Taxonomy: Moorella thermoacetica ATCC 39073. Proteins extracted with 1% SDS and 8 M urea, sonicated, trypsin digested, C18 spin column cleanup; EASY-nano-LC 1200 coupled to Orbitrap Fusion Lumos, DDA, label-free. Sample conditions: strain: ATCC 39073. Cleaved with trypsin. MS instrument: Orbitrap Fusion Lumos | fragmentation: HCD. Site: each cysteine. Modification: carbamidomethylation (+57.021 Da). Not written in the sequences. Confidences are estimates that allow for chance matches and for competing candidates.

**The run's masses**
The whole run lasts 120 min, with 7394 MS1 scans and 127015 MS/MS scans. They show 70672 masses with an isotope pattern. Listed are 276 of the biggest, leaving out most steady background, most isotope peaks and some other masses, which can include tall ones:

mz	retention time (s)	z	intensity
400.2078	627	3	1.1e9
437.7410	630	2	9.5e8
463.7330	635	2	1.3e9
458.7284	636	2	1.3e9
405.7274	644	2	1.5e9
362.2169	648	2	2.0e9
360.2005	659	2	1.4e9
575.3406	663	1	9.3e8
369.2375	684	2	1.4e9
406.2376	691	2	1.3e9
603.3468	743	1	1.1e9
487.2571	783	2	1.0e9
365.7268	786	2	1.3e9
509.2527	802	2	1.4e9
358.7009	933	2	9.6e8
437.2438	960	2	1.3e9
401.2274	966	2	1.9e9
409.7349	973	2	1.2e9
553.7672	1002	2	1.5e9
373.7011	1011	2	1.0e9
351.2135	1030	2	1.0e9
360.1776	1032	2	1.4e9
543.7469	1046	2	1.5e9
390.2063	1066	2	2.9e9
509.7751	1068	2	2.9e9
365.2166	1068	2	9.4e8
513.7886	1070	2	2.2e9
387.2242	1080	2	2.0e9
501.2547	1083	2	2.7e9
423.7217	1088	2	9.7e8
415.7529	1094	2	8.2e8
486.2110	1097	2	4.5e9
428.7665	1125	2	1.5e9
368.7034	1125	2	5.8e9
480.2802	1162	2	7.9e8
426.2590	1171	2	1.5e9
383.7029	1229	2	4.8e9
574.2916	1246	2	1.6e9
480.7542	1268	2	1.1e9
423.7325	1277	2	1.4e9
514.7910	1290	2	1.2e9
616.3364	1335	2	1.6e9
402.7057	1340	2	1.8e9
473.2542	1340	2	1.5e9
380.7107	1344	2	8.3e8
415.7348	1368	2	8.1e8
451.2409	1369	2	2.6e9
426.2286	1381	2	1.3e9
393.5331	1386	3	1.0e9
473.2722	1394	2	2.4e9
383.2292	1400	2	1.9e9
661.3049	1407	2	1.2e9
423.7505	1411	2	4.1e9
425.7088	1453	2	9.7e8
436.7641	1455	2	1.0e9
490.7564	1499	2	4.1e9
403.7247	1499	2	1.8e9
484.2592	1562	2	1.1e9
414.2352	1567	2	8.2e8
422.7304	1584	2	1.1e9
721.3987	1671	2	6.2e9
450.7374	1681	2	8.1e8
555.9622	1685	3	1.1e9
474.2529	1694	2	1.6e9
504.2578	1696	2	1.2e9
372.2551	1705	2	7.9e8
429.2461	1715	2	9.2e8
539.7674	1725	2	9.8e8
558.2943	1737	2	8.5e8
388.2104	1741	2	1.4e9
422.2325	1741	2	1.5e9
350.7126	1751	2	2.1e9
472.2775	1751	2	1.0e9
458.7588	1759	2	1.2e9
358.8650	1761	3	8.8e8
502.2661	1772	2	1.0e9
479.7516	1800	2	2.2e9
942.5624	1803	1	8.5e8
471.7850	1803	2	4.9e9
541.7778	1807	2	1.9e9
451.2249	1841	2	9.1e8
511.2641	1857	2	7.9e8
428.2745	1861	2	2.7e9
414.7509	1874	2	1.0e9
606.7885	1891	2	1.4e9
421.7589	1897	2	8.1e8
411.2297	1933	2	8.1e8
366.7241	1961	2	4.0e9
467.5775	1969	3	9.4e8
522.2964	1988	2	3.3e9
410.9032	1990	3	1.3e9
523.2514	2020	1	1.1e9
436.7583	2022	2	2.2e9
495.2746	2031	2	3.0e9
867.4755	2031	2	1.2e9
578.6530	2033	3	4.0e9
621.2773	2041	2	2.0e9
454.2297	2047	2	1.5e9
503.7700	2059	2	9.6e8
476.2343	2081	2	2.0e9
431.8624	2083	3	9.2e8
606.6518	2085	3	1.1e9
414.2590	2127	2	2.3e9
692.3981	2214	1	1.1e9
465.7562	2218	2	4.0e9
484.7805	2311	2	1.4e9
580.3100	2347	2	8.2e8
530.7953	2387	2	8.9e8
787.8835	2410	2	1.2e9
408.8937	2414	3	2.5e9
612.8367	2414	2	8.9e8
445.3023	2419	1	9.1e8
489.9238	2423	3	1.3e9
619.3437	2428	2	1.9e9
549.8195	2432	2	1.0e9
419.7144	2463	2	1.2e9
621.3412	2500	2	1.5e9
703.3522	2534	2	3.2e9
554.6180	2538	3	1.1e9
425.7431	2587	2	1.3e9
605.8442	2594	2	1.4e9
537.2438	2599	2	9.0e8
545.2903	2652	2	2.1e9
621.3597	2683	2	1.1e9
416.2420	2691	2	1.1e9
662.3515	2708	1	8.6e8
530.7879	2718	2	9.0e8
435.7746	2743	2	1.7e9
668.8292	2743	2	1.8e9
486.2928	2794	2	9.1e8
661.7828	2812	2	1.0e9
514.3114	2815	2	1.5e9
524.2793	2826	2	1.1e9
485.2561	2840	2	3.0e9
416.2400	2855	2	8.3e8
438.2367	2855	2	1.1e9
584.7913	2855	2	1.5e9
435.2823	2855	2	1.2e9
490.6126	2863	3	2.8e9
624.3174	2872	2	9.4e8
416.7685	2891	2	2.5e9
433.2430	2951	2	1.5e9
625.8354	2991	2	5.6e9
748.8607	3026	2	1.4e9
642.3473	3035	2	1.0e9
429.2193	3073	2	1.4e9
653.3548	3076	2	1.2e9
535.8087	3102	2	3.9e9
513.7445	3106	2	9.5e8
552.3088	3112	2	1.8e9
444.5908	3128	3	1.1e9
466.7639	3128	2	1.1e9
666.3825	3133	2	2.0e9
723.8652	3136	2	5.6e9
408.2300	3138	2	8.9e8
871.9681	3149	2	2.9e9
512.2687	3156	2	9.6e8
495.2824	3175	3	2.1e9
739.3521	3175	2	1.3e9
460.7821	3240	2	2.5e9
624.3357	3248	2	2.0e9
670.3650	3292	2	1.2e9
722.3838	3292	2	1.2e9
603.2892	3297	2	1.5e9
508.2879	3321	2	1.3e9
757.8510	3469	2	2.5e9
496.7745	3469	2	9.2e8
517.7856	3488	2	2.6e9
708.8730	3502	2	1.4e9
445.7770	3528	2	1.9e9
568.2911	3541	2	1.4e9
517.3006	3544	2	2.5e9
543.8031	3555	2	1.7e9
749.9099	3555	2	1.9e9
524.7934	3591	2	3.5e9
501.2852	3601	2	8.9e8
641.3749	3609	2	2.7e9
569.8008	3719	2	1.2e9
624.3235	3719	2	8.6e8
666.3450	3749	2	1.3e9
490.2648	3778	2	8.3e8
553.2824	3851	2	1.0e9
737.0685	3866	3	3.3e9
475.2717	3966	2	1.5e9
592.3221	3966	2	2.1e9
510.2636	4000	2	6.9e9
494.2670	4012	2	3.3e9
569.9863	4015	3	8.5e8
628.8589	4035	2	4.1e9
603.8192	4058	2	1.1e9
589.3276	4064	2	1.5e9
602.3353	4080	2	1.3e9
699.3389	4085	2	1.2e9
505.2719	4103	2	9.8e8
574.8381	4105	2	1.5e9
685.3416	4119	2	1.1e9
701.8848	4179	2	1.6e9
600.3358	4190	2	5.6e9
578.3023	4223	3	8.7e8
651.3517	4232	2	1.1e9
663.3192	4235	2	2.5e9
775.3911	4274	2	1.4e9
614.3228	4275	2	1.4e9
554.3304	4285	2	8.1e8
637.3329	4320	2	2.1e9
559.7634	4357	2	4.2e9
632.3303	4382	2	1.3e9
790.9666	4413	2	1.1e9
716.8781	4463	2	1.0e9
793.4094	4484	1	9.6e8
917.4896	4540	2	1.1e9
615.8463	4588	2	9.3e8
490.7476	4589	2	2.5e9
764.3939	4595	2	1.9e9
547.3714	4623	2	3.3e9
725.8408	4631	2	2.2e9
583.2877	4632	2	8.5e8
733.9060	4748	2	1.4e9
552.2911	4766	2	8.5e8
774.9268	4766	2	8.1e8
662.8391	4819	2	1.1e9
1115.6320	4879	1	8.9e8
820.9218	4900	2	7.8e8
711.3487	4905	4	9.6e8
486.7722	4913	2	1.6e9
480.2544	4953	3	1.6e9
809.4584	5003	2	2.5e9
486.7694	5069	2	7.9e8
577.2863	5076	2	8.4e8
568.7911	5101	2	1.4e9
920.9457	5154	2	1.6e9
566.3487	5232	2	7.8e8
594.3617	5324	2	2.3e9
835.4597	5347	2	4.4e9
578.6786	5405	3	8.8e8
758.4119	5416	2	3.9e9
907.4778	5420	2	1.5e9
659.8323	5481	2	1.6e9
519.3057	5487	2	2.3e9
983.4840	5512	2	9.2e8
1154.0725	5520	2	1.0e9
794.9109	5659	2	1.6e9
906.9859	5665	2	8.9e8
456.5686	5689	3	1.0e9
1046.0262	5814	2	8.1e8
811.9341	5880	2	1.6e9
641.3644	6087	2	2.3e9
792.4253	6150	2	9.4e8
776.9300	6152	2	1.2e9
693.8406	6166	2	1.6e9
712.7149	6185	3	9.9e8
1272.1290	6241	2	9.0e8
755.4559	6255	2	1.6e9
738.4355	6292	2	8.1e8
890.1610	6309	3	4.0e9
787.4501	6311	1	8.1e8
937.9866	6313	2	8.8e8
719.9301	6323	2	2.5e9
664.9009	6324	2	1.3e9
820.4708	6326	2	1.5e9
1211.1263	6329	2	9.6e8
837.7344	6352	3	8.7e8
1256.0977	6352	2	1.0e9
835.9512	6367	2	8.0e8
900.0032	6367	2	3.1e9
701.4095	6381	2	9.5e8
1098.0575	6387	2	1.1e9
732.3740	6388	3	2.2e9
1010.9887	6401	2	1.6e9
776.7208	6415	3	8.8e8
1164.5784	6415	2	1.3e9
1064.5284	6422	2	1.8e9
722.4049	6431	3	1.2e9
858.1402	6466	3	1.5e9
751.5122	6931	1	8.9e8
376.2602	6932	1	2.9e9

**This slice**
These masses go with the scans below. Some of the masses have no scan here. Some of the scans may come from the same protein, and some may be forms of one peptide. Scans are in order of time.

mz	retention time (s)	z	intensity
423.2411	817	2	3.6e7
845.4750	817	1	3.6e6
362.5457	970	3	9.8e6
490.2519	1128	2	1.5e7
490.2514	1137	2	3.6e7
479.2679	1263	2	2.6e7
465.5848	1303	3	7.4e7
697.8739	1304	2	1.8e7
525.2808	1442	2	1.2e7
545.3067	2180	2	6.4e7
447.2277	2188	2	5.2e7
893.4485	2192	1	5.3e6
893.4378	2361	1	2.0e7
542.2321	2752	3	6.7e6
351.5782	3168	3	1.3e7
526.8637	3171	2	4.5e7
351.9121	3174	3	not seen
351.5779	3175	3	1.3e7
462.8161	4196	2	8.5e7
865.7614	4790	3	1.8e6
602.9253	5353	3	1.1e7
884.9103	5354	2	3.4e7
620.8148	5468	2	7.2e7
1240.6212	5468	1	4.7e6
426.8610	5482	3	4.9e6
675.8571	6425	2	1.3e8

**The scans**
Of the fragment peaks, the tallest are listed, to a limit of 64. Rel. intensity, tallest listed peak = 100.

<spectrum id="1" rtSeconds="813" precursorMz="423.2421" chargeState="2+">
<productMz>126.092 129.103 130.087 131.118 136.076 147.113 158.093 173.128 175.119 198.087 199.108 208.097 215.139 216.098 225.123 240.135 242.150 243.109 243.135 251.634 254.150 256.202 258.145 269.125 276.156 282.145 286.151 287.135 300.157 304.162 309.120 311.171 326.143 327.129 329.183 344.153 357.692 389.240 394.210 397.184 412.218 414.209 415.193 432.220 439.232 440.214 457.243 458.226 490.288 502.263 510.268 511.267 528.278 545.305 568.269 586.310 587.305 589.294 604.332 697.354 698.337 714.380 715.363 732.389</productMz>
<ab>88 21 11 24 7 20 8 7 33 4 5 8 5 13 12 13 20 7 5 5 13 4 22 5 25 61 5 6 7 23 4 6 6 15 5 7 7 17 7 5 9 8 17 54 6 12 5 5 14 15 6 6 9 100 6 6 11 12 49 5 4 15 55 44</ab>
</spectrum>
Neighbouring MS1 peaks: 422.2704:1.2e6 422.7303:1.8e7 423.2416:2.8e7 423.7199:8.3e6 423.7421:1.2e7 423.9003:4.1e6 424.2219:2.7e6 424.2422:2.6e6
Shortlist:
1. IQNTLEK, probability 99%
Annotation: {"y1": 147.113, "y2": 276.156, "y3": 389.240, "y4": 490.288, "y5": 604.332, "y6": 732.389, "b2": 242.150, "b4": 457.243, "y1-H2O": 129.103, "y1-NH3": 130.087, "y2-H2O": 258.145, "y5-NH3": 587.305, "y6-H2O": 714.380, "y6-NH3": 715.363, "y6-H2O++": 357.692, "b2-NH3": 225.123, "b4-H2O": 439.232, "b4-NH3": 440.214, "int NTL-H2O": 311.171, "int NTL": 329.183, "int NTLE": 458.226}

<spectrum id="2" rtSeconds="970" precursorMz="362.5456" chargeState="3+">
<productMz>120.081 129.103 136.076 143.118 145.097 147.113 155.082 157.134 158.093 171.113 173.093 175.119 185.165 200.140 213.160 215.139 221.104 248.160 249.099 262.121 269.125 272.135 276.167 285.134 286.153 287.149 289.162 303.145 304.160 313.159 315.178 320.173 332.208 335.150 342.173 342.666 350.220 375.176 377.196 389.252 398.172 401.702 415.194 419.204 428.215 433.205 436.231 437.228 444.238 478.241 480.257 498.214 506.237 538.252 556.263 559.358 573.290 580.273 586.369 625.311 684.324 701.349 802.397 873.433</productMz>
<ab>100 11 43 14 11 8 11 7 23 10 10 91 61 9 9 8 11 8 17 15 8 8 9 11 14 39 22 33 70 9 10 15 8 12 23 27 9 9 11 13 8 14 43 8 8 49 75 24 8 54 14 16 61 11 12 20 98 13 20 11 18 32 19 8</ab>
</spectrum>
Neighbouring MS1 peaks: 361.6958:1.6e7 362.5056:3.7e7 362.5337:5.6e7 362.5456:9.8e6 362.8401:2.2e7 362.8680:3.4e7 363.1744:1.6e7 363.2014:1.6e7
Shortlist:
1. KFNHGILTR, probability 95%
Annotation: {"y1": 175.119, "y3": 389.252, "y5": 559.358, "b2": 276.167, "y1-NH3": 158.093, "imm F": 120.081}
Likely co-fragmented peptide: LVATQHFNR, charge 3, m/z 362.53; its peaks: b2 213.160, y2 289.162, y3 436.231, y4 573.290, y5 701.349, y6 802.397, y7 873.433

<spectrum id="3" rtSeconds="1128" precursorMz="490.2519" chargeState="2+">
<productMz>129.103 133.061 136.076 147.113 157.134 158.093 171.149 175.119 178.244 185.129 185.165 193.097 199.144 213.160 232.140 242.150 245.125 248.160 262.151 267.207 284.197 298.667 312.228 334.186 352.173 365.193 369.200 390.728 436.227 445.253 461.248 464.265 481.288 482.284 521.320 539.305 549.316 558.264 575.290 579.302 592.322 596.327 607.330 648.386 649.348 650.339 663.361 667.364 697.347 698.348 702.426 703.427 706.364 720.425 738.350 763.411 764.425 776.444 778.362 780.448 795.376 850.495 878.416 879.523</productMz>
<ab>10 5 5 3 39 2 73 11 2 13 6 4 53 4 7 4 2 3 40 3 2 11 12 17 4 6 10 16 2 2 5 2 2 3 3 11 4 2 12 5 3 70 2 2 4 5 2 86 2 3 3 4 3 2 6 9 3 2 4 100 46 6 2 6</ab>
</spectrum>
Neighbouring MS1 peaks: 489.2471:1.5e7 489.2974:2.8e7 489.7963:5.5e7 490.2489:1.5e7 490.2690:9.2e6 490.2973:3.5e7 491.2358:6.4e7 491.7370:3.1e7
Shortlist:
1. ALGYNTNAR, probability 99%
Annotation: {"y1": 175.119, "y4": 461.248, "y5": 575.290, "y6": 738.350, "y7": 795.376, "b2": 185.129, "b3": 242.150, "y1-NH3": 158.093, "y5-NH3": 558.264, "a2": 157.134, "imm Y": 136.076}
Likely co-fragmented peptide: VVLAGGLHGR, charge 2, m/z 489.80; its peaks: b2 199.144, y2 232.140, b3 312.228, y3 369.200, y4 482.284, y5 539.305, y6 596.327, y7 667.364, y8 780.448, y9 879.523

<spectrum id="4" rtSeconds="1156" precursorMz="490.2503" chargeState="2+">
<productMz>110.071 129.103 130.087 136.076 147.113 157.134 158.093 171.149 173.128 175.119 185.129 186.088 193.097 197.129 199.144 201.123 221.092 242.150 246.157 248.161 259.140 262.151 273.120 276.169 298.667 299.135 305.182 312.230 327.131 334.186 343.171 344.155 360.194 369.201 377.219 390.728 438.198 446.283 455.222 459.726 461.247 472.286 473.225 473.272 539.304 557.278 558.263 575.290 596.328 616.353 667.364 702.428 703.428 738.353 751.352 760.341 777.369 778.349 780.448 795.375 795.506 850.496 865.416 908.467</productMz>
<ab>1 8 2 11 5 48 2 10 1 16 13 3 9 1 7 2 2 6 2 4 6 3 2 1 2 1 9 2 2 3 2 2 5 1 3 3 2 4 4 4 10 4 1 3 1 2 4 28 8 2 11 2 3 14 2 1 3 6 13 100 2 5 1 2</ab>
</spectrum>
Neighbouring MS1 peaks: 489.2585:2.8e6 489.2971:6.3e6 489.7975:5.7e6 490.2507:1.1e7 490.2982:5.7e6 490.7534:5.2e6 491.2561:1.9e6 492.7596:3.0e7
Same precursor as scan 3 and at about the same time. Shared peaks include that scan's b2, b3, y1, y4, y5, y6 and y7.
Shortlist:
1. ALGYNTNAR, probability 99%
Annotation: {"y1": 175.119, "y2": 246.157, "y4": 461.247, "y5": 575.290, "y6": 738.353, "y7": 795.375, "y8": 908.467, "b2": 185.129, "b3": 242.150, "y1-NH3": 158.093, "y3-NH3": 343.171, "y5-H2O": 557.278, "y5-NH3": 558.263, "y7-H2O": 777.369, "y7-NH3": 778.349, "a2": 157.134, "int NA": 186.088, "int GY-CO": 193.097, "int GY": 221.092, "imm Y": 136.076}
Likely co-fragmented peptide: VVLAGGLHGR, charge 2, m/z 489.80; its peaks: b2 199.144, b3 312.230, y3 369.201, y5 539.304, y6 596.328, y7 667.364, y8 780.448

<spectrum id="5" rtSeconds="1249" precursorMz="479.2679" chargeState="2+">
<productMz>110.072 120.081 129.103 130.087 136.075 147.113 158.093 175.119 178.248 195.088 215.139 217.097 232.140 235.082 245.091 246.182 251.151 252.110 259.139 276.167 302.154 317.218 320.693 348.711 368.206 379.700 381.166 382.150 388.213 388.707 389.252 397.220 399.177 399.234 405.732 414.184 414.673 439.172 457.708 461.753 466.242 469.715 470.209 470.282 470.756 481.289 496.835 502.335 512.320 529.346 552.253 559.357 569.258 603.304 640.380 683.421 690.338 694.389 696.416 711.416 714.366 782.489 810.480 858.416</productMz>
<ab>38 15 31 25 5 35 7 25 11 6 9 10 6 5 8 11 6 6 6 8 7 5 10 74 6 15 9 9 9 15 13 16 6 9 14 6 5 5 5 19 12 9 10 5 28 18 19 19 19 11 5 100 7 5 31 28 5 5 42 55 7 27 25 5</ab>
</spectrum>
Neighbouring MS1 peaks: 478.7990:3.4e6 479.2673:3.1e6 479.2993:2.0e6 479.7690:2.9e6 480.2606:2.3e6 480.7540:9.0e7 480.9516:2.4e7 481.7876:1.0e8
Against scan 2, the neutral mass is about 128.09 Da lighter. Shared peaks include that scan's y1, y3 and y5.
Shortlist:
1. FNHGILTR, probability 99%
Annotation: {"y1": 175.119, "y2": 276.167, "y3": 389.252, "y4": 502.335, "y5": 559.357, "y6": 696.416, "y6++": 348.711, "y7++": 405.732, "b3": 399.177, "y1-NH3": 158.093, "y2-NH3": 259.139, "y7-NH3++": 397.220, "b2-NH3": 245.091, "b3-H2O": 381.166, "b3-NH3": 382.150, "b4-NH3": 439.172, "b5-NH3": 552.253, "prec-NH3++": 470.756, "int HG": 195.088, "int LT": 215.139, "int NH": 252.110, "imm H": 110.072, "imm F": 120.081}
Likely co-fragmented peptide: RLELQAVK, charge 2, m/z 478.80; its peaks: y1 147.113, y2 246.182, y3 317.218, b3 399.234, b4 512.320, b5 640.380, b6 711.416, b7 810.480

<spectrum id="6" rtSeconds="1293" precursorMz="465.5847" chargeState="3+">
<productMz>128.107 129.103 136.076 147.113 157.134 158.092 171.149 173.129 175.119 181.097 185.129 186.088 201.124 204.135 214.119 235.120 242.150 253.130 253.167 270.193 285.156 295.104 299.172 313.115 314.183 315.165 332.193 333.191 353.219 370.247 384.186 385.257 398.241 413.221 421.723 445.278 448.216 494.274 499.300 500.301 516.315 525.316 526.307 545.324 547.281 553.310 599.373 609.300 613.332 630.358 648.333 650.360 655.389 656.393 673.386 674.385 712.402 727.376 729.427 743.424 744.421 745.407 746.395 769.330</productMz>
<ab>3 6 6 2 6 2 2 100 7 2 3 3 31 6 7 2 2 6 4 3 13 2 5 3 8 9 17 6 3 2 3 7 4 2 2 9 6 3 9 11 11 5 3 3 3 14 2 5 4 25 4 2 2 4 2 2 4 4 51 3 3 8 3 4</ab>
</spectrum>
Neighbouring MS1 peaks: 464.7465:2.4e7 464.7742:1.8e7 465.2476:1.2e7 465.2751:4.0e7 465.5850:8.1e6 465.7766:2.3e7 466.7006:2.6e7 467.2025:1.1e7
Shortlist:
1. LRPGEPPTVDSAR, probability 90%
Annotation: {"y1": 175.119, "y3": 333.191, "y4": 448.216, "y5": 547.281, "y6": 648.333, "y8++": 421.723, "b2": 270.193, "b5": 553.310, "b6": 650.360, "y1-NH3": 158.092, "y7-H2O": 727.376, "b2-NH3": 253.167, "a5": 525.316}

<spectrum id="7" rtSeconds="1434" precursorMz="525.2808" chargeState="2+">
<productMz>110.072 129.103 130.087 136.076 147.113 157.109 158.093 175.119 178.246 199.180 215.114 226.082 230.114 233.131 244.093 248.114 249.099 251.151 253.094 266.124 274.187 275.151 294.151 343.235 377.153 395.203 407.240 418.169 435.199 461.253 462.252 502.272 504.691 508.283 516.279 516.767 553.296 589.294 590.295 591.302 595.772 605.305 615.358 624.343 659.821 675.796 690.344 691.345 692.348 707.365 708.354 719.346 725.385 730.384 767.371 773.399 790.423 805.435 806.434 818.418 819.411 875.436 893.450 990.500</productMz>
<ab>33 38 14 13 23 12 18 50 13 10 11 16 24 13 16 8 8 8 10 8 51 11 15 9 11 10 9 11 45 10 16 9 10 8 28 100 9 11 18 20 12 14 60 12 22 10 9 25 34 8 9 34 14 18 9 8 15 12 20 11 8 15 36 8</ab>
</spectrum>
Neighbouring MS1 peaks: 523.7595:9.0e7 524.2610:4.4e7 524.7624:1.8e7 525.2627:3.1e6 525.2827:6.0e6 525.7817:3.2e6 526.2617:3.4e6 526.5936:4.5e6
Shortlist:
1. RYDLGNVGR, probability 99%
Annotation: {"y1": 175.119, "y5": 502.272, "y6": 615.358, "y7": 730.384, "y8": 893.450, "b3": 435.199, "b5": 605.305, "b6": 719.346, "b7": 818.418, "b8": 875.436, "y1-H2O": 157.109, "y1-NH3": 158.093, "y2-NH3": 215.114, "b3-NH3": 418.169, "b5-H2O++": 294.151, "a7": 790.423, "prec-H2O++": 516.279, "prec-NH3++": 516.767, "imm Y": 136.076}

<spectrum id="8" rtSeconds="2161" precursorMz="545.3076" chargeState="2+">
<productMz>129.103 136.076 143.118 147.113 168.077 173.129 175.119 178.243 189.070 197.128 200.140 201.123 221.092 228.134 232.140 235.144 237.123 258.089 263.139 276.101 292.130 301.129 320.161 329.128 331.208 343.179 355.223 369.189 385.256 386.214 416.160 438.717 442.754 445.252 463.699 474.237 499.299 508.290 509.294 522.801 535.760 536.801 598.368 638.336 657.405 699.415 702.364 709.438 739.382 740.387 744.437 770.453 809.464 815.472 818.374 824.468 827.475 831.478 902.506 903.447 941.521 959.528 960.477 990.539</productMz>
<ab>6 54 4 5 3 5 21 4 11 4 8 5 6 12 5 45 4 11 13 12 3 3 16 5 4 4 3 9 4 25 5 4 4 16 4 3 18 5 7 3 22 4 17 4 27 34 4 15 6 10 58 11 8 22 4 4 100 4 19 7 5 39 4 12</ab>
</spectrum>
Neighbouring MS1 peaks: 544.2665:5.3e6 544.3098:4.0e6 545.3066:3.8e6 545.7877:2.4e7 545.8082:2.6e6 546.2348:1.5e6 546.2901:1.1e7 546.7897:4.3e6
Shortlist:
1. VYGATVIPNR, probability 99%
Annotation: {"y1": 175.119, "y3": 386.214, "y4": 499.299, "y5": 598.368, "y6": 699.415, "y7": 770.453, "y8": 827.475, "y9": 990.539, "b2": 263.139, "b3": 320.161, "y3-NH3": 369.189, "y8-H2O": 809.464, "b5-H2O": 474.237, "a2": 235.144, "int TV-CO": 173.129, "int TV": 201.123, "int YG": 221.092, "int YGA": 292.130, "imm Y": 136.076}
Likely co-fragmented peptide: MGSASIVNVGR, charge 2, m/z 545.79; its peaks: b2 189.070, y2 232.140, b3 276.101, y3 331.208, y4 445.252, y6 657.405, y7 744.437, y8 815.472, y9 902.506, y10 959.528

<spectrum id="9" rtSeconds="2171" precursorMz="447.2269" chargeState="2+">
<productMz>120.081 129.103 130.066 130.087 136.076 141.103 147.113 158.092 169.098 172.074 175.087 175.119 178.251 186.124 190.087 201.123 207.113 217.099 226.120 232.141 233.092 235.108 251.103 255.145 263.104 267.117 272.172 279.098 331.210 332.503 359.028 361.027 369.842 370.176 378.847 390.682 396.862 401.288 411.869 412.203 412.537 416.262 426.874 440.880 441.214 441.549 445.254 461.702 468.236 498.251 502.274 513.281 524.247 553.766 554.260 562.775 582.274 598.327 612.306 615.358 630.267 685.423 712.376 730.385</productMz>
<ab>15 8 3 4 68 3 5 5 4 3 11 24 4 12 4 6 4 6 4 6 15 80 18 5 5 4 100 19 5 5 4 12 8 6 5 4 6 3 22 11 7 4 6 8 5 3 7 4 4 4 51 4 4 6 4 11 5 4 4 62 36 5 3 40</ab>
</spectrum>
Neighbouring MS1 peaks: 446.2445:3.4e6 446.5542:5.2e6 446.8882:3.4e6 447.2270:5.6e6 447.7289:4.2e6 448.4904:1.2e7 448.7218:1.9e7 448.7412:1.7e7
Compared with scan 7, the neutral mass is about 156.11 Da lighter. The peaks in common include that scan's y1, y5, y6 and y7. Moved by the same mass: that scan's b3 to 279.098 (b2 here).
Shortlist:
1. YDLGNVGR, probability 99%
Annotation: {"y1": 175.119, "y2": 232.141, "y3": 331.210, "y4": 445.254, "y5": 502.274, "y6": 615.358, "y7": 730.385, "b2": 279.098, "y1-NH3": 158.092, "y6-NH3": 598.327, "y7-H2O": 712.376, "a2": 251.103, "imm Y": 136.076}

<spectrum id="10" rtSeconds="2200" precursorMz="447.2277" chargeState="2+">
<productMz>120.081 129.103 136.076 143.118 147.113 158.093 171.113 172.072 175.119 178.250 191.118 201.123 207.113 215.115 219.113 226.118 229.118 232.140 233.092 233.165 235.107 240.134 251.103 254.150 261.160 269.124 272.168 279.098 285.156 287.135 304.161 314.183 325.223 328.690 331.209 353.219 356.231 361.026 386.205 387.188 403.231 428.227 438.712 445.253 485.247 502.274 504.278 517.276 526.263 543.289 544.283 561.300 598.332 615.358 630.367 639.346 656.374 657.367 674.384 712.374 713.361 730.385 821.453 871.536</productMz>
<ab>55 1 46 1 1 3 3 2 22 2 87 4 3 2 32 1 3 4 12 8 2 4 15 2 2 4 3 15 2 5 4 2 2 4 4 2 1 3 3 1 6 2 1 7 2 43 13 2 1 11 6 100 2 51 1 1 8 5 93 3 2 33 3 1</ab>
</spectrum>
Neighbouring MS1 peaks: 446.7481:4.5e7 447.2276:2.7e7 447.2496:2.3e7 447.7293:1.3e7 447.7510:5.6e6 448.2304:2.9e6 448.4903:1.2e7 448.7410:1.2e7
The same precursor as scan 9 and at about the same time. The peaks in common include scan 9's b2, y1, y2, y3, y4, y5, y6 and y7.
Shortlist:
1. YDLGNVGR, probability 99%
Annotation: {"y1": 175.119, "y2": 232.140, "y3": 331.209, "y4": 445.253, "y5": 502.274, "y6": 615.358, "y7": 730.385, "b2": 279.098, "y1-NH3": 158.093, "y2-NH3": 215.115, "y3-NH3": 314.183, "y4-NH3": 428.227, "y5-NH3": 485.247, "y6-NH3": 598.332, "y7-H2O": 712.374, "y7-NH3": 713.361, "a2": 251.103, "prec-NH3++": 438.712, "int LGN": 285.156, "imm Y": 136.076}
Likely co-fragmented peptide: AFLGTVER, charge 2, m/z 446.75; its peaks: b2 219.113, y2 304.161, y3 403.231, y4 504.278, y5 561.300, y6 674.384, y7 821.453

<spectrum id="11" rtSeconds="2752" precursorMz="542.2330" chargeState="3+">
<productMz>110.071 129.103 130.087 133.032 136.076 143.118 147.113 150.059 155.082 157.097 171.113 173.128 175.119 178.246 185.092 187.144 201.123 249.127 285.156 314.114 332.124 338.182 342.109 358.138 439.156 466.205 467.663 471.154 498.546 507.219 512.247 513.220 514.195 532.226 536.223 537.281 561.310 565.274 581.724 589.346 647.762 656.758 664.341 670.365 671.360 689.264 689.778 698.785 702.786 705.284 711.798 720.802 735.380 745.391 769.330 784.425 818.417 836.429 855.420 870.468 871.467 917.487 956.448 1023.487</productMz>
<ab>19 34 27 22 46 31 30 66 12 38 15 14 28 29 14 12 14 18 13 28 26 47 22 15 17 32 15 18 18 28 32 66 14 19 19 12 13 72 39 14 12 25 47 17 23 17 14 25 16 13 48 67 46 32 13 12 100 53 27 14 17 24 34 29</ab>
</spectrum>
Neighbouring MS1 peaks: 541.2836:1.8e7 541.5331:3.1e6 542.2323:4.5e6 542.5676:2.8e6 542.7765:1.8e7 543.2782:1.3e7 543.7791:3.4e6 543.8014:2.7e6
Shortlist: unidentified

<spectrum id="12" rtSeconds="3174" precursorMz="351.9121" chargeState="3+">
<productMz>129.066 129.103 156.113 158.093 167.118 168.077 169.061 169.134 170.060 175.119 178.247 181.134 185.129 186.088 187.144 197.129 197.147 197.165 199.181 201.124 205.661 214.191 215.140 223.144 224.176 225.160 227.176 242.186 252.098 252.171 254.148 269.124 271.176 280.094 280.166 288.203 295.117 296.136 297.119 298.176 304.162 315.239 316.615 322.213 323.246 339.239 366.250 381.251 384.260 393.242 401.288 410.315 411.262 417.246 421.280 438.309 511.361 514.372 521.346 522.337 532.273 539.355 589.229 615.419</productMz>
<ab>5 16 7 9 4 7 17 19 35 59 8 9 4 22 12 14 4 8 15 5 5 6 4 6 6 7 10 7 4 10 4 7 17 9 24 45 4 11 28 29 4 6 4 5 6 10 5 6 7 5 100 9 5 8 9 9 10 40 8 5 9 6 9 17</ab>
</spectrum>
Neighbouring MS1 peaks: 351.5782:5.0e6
Shortlist:
1. KIPVTILLR isolated at M+1, probability 99%
Annotation: {"y1": 175.119, "y2": 288.203, "y3": 401.288, "y4": 514.372, "y5": 615.419, "b2": 242.186, "b3": 339.239, "b4": 438.309, "b5": 539.355, "y1-NH3": 158.093, "y2-NH3": 271.176, "y3-NH3": 384.260, "b2-H2O": 224.176, "b2-NH3": 225.160, "b3-NH3": 322.213, "b4-NH3": 421.280, "b5-H2O": 521.346, "a2": 214.191, "a4": 410.315, "a5": 511.361, "int PV-CO": 169.134, "int TI-CO": 187.144, "int PV": 197.129, "int IL-CO": 199.181, "int VT": 201.124, "int TI": 215.140, "int IL": 227.176, "int PVT-H2O": 280.166, "int PVT": 298.176, "int IPVT": 411.262}

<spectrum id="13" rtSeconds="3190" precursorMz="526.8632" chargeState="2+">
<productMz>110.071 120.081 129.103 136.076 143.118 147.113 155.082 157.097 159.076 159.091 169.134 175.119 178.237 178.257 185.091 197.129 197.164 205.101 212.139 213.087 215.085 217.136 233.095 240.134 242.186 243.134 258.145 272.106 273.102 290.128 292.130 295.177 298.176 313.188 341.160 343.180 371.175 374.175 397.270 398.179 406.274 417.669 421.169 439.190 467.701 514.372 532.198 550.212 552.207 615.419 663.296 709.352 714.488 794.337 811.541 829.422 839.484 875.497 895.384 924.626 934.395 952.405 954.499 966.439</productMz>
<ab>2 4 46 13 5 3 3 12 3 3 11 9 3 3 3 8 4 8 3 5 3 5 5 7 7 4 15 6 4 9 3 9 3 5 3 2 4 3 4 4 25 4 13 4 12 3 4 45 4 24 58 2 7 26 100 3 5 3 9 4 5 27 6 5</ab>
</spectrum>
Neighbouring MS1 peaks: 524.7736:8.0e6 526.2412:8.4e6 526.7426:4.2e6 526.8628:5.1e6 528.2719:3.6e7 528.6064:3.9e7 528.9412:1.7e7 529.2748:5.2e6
Shortlist:
1. KIPVTILLR, probability 99%
Annotation: {"y1": 175.119, "y4": 514.372, "y5": 615.419, "y6": 714.488, "y7": 811.541, "y7++": 406.274, "y8": 924.626, "b2": 242.186, "y7-H2O++": 397.270, "int PVT": 298.176}

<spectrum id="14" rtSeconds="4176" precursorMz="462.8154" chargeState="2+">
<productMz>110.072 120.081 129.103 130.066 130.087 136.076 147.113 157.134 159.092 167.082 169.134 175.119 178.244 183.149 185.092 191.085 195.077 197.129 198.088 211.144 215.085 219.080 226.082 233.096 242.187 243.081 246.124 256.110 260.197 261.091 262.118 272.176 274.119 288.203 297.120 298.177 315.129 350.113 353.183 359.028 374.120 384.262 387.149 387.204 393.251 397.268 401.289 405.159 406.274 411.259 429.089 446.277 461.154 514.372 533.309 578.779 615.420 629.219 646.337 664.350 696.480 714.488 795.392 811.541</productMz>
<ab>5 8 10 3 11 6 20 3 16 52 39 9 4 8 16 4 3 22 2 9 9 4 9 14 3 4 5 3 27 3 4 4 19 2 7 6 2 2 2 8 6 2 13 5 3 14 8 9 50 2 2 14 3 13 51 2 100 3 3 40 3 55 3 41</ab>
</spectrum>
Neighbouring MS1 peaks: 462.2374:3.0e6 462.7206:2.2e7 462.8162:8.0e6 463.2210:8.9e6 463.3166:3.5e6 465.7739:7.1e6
Compared with scan 13, this peptide measures about 128.10 Da lighter. The peaks in common include scan 13's y1, y4, y5, y6, y7 and y7++.
Shortlist:
1. IPVTILLR, probability 99%
Annotation: {"y1": 175.119, "y2": 288.203, "y3": 401.289, "y4": 514.372, "y5": 615.420, "y6": 714.488, "y7": 811.541, "y7++": 406.274, "b2": 211.144, "b4": 411.259, "y3-NH3": 384.262, "y6-H2O": 696.480, "y7-H2O++": 397.268, "b4-H2O": 393.251, "a2": 183.149, "int PVT": 298.177}
Likely co-fragmented peptide: EMMSWLK, charge 2, m/z 462.72; its peaks: y1 147.113, y2 260.197, b2 261.091, y3 446.277, y4 533.309, y5 664.350, y6 795.392

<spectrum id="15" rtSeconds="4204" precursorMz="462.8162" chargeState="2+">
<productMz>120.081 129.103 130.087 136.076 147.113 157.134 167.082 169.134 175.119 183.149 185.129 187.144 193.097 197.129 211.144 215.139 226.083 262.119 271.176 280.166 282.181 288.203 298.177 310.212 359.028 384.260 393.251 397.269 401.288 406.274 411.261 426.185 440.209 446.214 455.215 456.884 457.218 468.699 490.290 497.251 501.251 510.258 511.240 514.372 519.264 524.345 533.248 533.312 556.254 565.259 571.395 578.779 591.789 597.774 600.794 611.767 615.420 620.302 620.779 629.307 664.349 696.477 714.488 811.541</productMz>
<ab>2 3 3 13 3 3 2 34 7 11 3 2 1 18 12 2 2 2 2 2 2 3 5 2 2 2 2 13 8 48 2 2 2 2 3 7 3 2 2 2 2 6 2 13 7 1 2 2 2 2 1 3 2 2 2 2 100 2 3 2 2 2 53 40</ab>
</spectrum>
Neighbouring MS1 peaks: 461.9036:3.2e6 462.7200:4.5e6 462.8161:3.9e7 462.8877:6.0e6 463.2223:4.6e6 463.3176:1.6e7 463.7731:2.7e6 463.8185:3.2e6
Same precursor as scan 14 and at about the same time. The peaks in common include scan 14's y1, y2, y3, y4, y5, y6, y7 and y7++.
Shortlist:
1. IPVTILLR, probability 99%
Annotation: {"y1": 175.119, "y2": 288.203, "y3": 401.288, "y4": 514.372, "y5": 615.420, "y6": 714.488, "y7": 811.541, "y7++": 406.274, "b2": 211.144, "b3": 310.212, "b4": 411.261, "b5": 524.345, "y2-NH3": 271.176, "y3-NH3": 384.260, "y6-H2O": 696.477, "y7-H2O++": 397.269, "b4-H2O": 393.251, "a2": 183.149, "int PV-CO": 169.134, "int TI-CO": 187.144, "int PV": 197.129, "int TI": 215.139, "int PVT-H2O": 280.166, "int PVT": 298.177}

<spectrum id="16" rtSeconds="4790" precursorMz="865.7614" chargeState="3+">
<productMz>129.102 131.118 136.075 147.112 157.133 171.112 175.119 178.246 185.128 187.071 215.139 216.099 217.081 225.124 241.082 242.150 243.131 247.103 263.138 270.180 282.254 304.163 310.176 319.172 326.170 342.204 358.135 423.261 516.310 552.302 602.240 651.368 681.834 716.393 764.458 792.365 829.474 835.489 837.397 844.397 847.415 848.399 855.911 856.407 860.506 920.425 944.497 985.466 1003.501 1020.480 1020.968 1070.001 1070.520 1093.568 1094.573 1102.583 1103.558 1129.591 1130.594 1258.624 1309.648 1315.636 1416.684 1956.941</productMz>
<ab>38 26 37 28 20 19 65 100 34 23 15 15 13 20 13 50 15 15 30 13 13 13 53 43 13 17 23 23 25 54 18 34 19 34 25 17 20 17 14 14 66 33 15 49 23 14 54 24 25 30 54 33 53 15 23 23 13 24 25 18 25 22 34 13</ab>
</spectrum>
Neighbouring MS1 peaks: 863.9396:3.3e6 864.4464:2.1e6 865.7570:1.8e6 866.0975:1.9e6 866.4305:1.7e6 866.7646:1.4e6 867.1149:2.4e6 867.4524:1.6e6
Shortlist:
1. IQNTLEKDNTESEEEALVEIYK, probability 99%
Annotation: {"y1": 147.112, "y2": 310.176, "y3": 423.261, "y4": 552.302, "y5": 651.368, "y6": 764.458, "y7": 835.489, "y9": 1093.568, "y11": 1309.648, "y18++": 1070.001, "b2": 242.150, "y1-H2O": 129.102, "b2-NH3": 225.124, "int LVE": 342.204, "imm Y": 136.075}

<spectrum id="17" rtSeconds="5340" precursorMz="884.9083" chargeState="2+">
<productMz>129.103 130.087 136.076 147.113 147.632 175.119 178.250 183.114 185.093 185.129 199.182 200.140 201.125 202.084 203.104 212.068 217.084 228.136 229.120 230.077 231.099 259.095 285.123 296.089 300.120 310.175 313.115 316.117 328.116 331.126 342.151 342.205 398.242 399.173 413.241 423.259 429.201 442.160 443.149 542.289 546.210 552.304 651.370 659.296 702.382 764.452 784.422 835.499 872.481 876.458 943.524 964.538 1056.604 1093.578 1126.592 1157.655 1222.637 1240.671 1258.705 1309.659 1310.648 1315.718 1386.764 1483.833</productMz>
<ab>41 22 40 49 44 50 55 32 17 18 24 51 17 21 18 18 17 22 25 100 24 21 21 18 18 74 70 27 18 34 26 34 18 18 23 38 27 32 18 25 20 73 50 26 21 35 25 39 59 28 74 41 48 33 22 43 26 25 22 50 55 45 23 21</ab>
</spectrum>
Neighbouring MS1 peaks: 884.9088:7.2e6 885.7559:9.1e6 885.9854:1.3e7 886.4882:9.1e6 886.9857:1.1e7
Compared with scan 16, the neutral mass is about 826.46 Da lighter. The peaks in common include that scan's y2, y3, y4, y5, y6, y7, y9 and y11.
Shortlist:
1. DNTESEEEALVEIYK, probability 99%
Annotation: {"y1": 147.113, "y2": 310.175, "y3": 423.259, "y4": 552.304, "y5": 651.370, "y6": 764.452, "y7": 835.499, "y8": 964.538, "y9": 1093.578, "y10": 1222.637, "y11": 1309.659, "b2": 230.077, "b3": 331.126, "y1-H2O": 129.103, "y1-NH3": 130.087, "b2-H2O": 212.068, "b3-H2O": 313.115, "b4-H2O": 442.160, "b4-NH3": 443.149, "a2": 202.084, "int LVE": 342.205, "int EALV": 413.241, "imm Y": 136.076}

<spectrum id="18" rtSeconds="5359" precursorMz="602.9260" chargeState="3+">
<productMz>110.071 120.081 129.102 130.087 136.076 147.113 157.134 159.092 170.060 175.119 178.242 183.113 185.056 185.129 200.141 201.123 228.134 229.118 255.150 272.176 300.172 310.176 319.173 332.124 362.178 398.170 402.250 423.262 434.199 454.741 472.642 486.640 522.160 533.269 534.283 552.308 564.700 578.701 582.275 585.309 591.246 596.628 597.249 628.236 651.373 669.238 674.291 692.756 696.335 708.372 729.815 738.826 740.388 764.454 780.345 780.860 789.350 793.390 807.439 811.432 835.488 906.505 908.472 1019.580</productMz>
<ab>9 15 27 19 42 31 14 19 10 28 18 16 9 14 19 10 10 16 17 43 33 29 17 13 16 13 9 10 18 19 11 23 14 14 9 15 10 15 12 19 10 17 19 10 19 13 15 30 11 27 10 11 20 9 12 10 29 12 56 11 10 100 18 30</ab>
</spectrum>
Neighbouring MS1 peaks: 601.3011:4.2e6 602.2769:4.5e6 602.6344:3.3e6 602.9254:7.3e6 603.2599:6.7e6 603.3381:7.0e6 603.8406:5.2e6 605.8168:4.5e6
Compared with scan 17, the neutral mass is about 37.95 Da heavier. Recurring here: scan 17's y1, y2, y3, y4, y5, y6 and y7.
Shortlist:
1. DNTESEEEALVEIYK and a calcium ion in place of two protons (+37.947 Da), position not fixed by the fragments, probability 90%
Annotation: {"y1": 147.113, "y2": 310.176, "y3": 423.262, "y4": 552.308, "y5": 651.373, "y6": 764.454, "y7": 835.488, "y12++": 738.826, "y13++": 789.350, "y1-H2O": 129.102, "y1-NH3": 130.087, "y12-H2O++": 729.815, "y13-H2O++": 780.345, "prec-NH3+++": 597.249, "imm Y": 136.076}

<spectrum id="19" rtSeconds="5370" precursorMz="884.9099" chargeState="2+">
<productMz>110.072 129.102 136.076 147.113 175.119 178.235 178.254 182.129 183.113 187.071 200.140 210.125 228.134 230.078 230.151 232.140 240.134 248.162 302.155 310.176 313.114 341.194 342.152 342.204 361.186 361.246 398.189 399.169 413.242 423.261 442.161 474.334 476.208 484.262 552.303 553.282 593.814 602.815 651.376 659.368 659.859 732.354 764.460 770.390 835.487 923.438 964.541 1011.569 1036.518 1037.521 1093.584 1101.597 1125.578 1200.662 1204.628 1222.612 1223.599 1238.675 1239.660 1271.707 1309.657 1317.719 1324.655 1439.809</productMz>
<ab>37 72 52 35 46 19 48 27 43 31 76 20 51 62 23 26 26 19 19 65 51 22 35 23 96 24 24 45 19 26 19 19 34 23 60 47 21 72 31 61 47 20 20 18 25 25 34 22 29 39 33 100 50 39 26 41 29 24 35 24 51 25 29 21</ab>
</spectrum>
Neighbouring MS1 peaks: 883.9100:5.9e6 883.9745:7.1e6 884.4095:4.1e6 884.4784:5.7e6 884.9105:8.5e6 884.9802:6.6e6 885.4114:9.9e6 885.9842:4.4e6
The same precursor as scan 17. Recurring here: scan 17's y4, y5, y6, y7, y8, y9, y10 and y11.
Shortlist:
1. DNTESEEEALVEIYK, probability 99%
Annotation: {"y1": 147.113, "y2": 310.176, "y3": 423.261, "y4": 552.303, "y5": 651.376, "y6": 764.460, "y7": 835.487, "y8": 964.541, "y9": 1093.584, "y10": 1222.612, "y11": 1309.657, "y13++": 770.390, "b2": 230.078, "y1-H2O": 129.102, "y10-H2O": 1204.628, "y10-H2O++": 602.815, "b3-H2O": 313.114, "b4-H2O": 442.161, "int LVE": 342.204, "int EALV": 413.242, "imm Y": 136.076}

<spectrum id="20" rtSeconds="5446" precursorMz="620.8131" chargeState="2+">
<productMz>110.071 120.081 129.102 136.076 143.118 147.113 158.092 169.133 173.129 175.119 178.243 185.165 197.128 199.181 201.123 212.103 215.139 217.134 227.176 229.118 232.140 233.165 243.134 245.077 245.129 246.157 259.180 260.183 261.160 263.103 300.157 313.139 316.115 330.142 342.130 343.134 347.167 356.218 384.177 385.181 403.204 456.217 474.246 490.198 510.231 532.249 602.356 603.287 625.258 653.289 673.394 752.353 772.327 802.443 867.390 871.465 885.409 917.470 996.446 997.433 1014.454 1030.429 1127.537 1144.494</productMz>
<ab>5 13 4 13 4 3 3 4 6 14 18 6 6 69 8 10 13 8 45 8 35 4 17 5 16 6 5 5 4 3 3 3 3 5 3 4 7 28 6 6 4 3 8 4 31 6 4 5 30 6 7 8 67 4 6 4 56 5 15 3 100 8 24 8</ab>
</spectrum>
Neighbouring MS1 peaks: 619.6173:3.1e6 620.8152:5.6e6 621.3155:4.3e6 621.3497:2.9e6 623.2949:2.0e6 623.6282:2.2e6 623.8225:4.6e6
Shortlist:
1. ILELFDYDGR, probability 99%
Annotation: {"y1": 175.119, "y2": 232.140, "y3": 347.167, "y4": 510.231, "y5": 625.258, "y6": 772.327, "y7": 885.409, "y8": 1014.454, "y9": 1127.537, "b2": 227.176, "b3": 356.218, "y1-NH3": 158.092, "y3-NH3": 330.142, "y8-H2O": 996.446, "y8-NH3": 997.433, "a2": 199.181, "int LE-CO": 215.139, "int LF-CO": 233.165, "int LE": 243.134, "int LF": 261.160, "int FD": 263.103, "imm F": 120.081, "imm Y": 136.076}

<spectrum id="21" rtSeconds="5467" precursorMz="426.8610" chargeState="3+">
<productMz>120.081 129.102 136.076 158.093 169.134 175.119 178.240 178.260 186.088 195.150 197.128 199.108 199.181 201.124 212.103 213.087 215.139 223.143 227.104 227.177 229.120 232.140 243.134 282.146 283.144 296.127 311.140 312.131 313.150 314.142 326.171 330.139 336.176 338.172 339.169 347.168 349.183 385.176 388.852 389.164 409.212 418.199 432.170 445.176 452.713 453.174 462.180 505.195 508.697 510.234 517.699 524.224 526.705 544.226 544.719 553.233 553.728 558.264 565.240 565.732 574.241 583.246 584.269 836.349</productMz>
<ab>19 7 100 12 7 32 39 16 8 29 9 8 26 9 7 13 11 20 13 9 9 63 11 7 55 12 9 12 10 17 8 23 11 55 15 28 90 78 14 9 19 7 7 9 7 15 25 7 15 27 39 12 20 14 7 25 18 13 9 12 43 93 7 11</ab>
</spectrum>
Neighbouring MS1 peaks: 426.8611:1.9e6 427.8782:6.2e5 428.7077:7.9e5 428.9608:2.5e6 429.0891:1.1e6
Against scan 20, the neutral mass is about 37.95 Da heavier. The peaks in common include scan 20's b2, y1, y2, y3 and y4.
Shortlist:
1. ILELFDYDGR plus a calcium ion in place of two protons (+37.947 Da), site not determined, probability 90%
Annotation: {"y1": 175.119, "y2": 232.140, "y3": 347.168, "y4": 510.234, "y7++": 462.180, "y8++": 526.705, "y9++": 583.246, "y9+++": 389.164, "b2": 227.177, "y1-NH3": 158.093, "y3-NH3": 330.139, "y7-H2O++": 453.174, "y8-H2O++": 517.699, "y9-H2O++": 574.241, "a2": 199.181, "int LE-CO": 215.139, "int LE": 243.134, "imm F": 120.081, "imm Y": 136.076}

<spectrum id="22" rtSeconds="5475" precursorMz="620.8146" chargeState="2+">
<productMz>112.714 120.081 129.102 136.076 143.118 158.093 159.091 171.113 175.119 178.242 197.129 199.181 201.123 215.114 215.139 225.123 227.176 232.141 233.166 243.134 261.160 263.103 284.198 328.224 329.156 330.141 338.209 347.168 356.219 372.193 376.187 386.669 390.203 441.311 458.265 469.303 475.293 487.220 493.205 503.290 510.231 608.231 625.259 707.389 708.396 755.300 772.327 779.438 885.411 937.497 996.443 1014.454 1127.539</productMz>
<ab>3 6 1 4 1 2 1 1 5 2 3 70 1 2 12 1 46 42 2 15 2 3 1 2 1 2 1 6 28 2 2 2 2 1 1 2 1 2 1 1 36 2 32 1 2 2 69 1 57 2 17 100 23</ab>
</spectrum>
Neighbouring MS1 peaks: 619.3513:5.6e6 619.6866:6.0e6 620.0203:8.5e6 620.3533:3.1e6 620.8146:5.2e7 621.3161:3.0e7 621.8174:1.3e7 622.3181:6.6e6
Same precursor as scan 20 and at about the same time. Recurring here: that scan's y2, y3, y4, y5, y6, y7, y8 and y9.
Shortlist:
1. ILELFDYDGR, probability 99%
Annotation: {"y1": 175.119, "y2": 232.141, "y3": 347.168, "y4": 510.231, "y5": 625.259, "y6": 772.327, "y6++": 386.669, "y7": 885.411, "y8": 1014.454, "y9": 1127.539, "b2": 227.176, "b3": 356.219, "b4": 469.303, "y1-NH3": 158.093, "y2-NH3": 215.114, "y3-H2O": 329.156, "y3-NH3": 330.141, "y4-NH3": 493.205, "y5-NH3": 608.231, "y6-NH3": 755.300, "y8-H2O": 996.443, "b3-H2O": 338.209, "a2": 199.181, "a3": 328.224, "a4": 441.311, "int LE-CO": 215.139, "int LE-H2O": 225.123, "int LF-CO": 233.166, "int LE": 243.134, "int LF": 261.160, "int FD": 263.103, "int ELF-H2O": 372.193, "int LFD": 376.187, "int ELF": 390.203, "int LELF": 503.290, "imm F": 120.081, "imm Y": 136.076}

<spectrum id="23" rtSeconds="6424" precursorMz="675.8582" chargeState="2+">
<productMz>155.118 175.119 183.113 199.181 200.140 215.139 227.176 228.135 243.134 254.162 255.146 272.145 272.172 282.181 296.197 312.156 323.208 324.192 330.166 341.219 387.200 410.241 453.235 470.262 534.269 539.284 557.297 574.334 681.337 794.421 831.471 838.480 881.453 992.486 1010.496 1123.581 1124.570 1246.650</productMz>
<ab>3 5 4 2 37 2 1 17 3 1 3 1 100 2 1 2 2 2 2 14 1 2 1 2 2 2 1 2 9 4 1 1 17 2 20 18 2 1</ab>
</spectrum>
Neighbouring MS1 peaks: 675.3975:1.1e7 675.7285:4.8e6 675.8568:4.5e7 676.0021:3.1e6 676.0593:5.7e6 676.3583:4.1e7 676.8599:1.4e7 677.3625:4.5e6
Shortlist:
1. NLLESLFFDPR, probability 99%
Annotation: {"y1": 175.119, "y2": 272.172, "y3": 387.200, "y4": 534.269, "y5": 681.337, "y6": 794.421, "y7": 881.453, "y8": 1010.496, "y9": 1123.581, "b2": 228.135, "b3": 341.219, "b4": 470.262, "b5": 557.297, "y2-H2O": 254.162, "y2-NH3": 255.146, "y8-H2O": 992.486, "b3-H2O": 323.208, "b3-NH3": 324.192, "b4-NH3": 453.235, "b5-H2O": 539.284, "a2": 200.140, "int LL-CO": 199.181, "int LE-CO": 215.139, "int LL": 227.176, "int LE": 243.134, "int LES-H2O": 312.156, "int LES": 330.166}

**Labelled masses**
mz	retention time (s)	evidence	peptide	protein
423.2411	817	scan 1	IQNTLEK	rpoB
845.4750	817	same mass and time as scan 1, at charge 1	IQNTLEK	rpoB
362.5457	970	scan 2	KFNHGILTR	rpoB
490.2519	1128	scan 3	ALGYNTNAR	rpoB
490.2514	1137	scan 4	ALGYNTNAR	rpoB
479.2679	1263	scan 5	FNHGILTR	rpoB
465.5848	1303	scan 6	LRPGEPPTVDSAR	rpoB
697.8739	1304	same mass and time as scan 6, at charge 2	LRPGEPPTVDSAR	rpoB
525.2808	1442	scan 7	RYDLGNVGR	rpoB
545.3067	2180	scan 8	VYGATVIPNR	rpoB
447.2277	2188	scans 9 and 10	YDLGNVGR	rpoB
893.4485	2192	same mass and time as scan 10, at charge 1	YDLGNVGR	rpoB
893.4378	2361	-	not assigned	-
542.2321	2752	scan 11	not assigned	-
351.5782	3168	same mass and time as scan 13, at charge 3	KIPVTILLR	rpoB
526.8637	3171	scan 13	KIPVTILLR	rpoB
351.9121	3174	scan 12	KIPVTILLR isolated at M+1	rpoB
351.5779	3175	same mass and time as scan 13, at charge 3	KIPVTILLR	rpoB
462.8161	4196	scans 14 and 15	IPVTILLR	rpoB
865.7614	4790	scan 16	IQNTLEKDNTESEEEALVEIYK	rpoB
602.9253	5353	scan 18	DNTESEEEALVEIYK with a calcium ion in place of two protons (+37.947 Da); the site is not settled	rpoB
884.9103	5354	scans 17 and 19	DNTESEEEALVEIYK	rpoB
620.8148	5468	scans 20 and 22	ILELFDYDGR	rpoB
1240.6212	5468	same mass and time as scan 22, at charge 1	ILELFDYDGR	rpoB
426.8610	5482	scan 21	ILELFDYDGR and a calcium ion in place of two protons (+37.947 Da), position not fixed by the fragments	rpoB
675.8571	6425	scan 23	NLLESLFFDPR	rpoB

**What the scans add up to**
- Scans 1, 2, 3, 4, 5, 6, 7, 8, 9, 10, 12, 13, 14, 15, 16, 17, 18, 19, 20, 21, 22 and 23: 14 peptides of DNA-directed RNA polymerase subunit beta (rpoB, Q2RFN9). These scans cover residues 155-164, 187-236, 238-270 and 276-284 of its 1141 residues.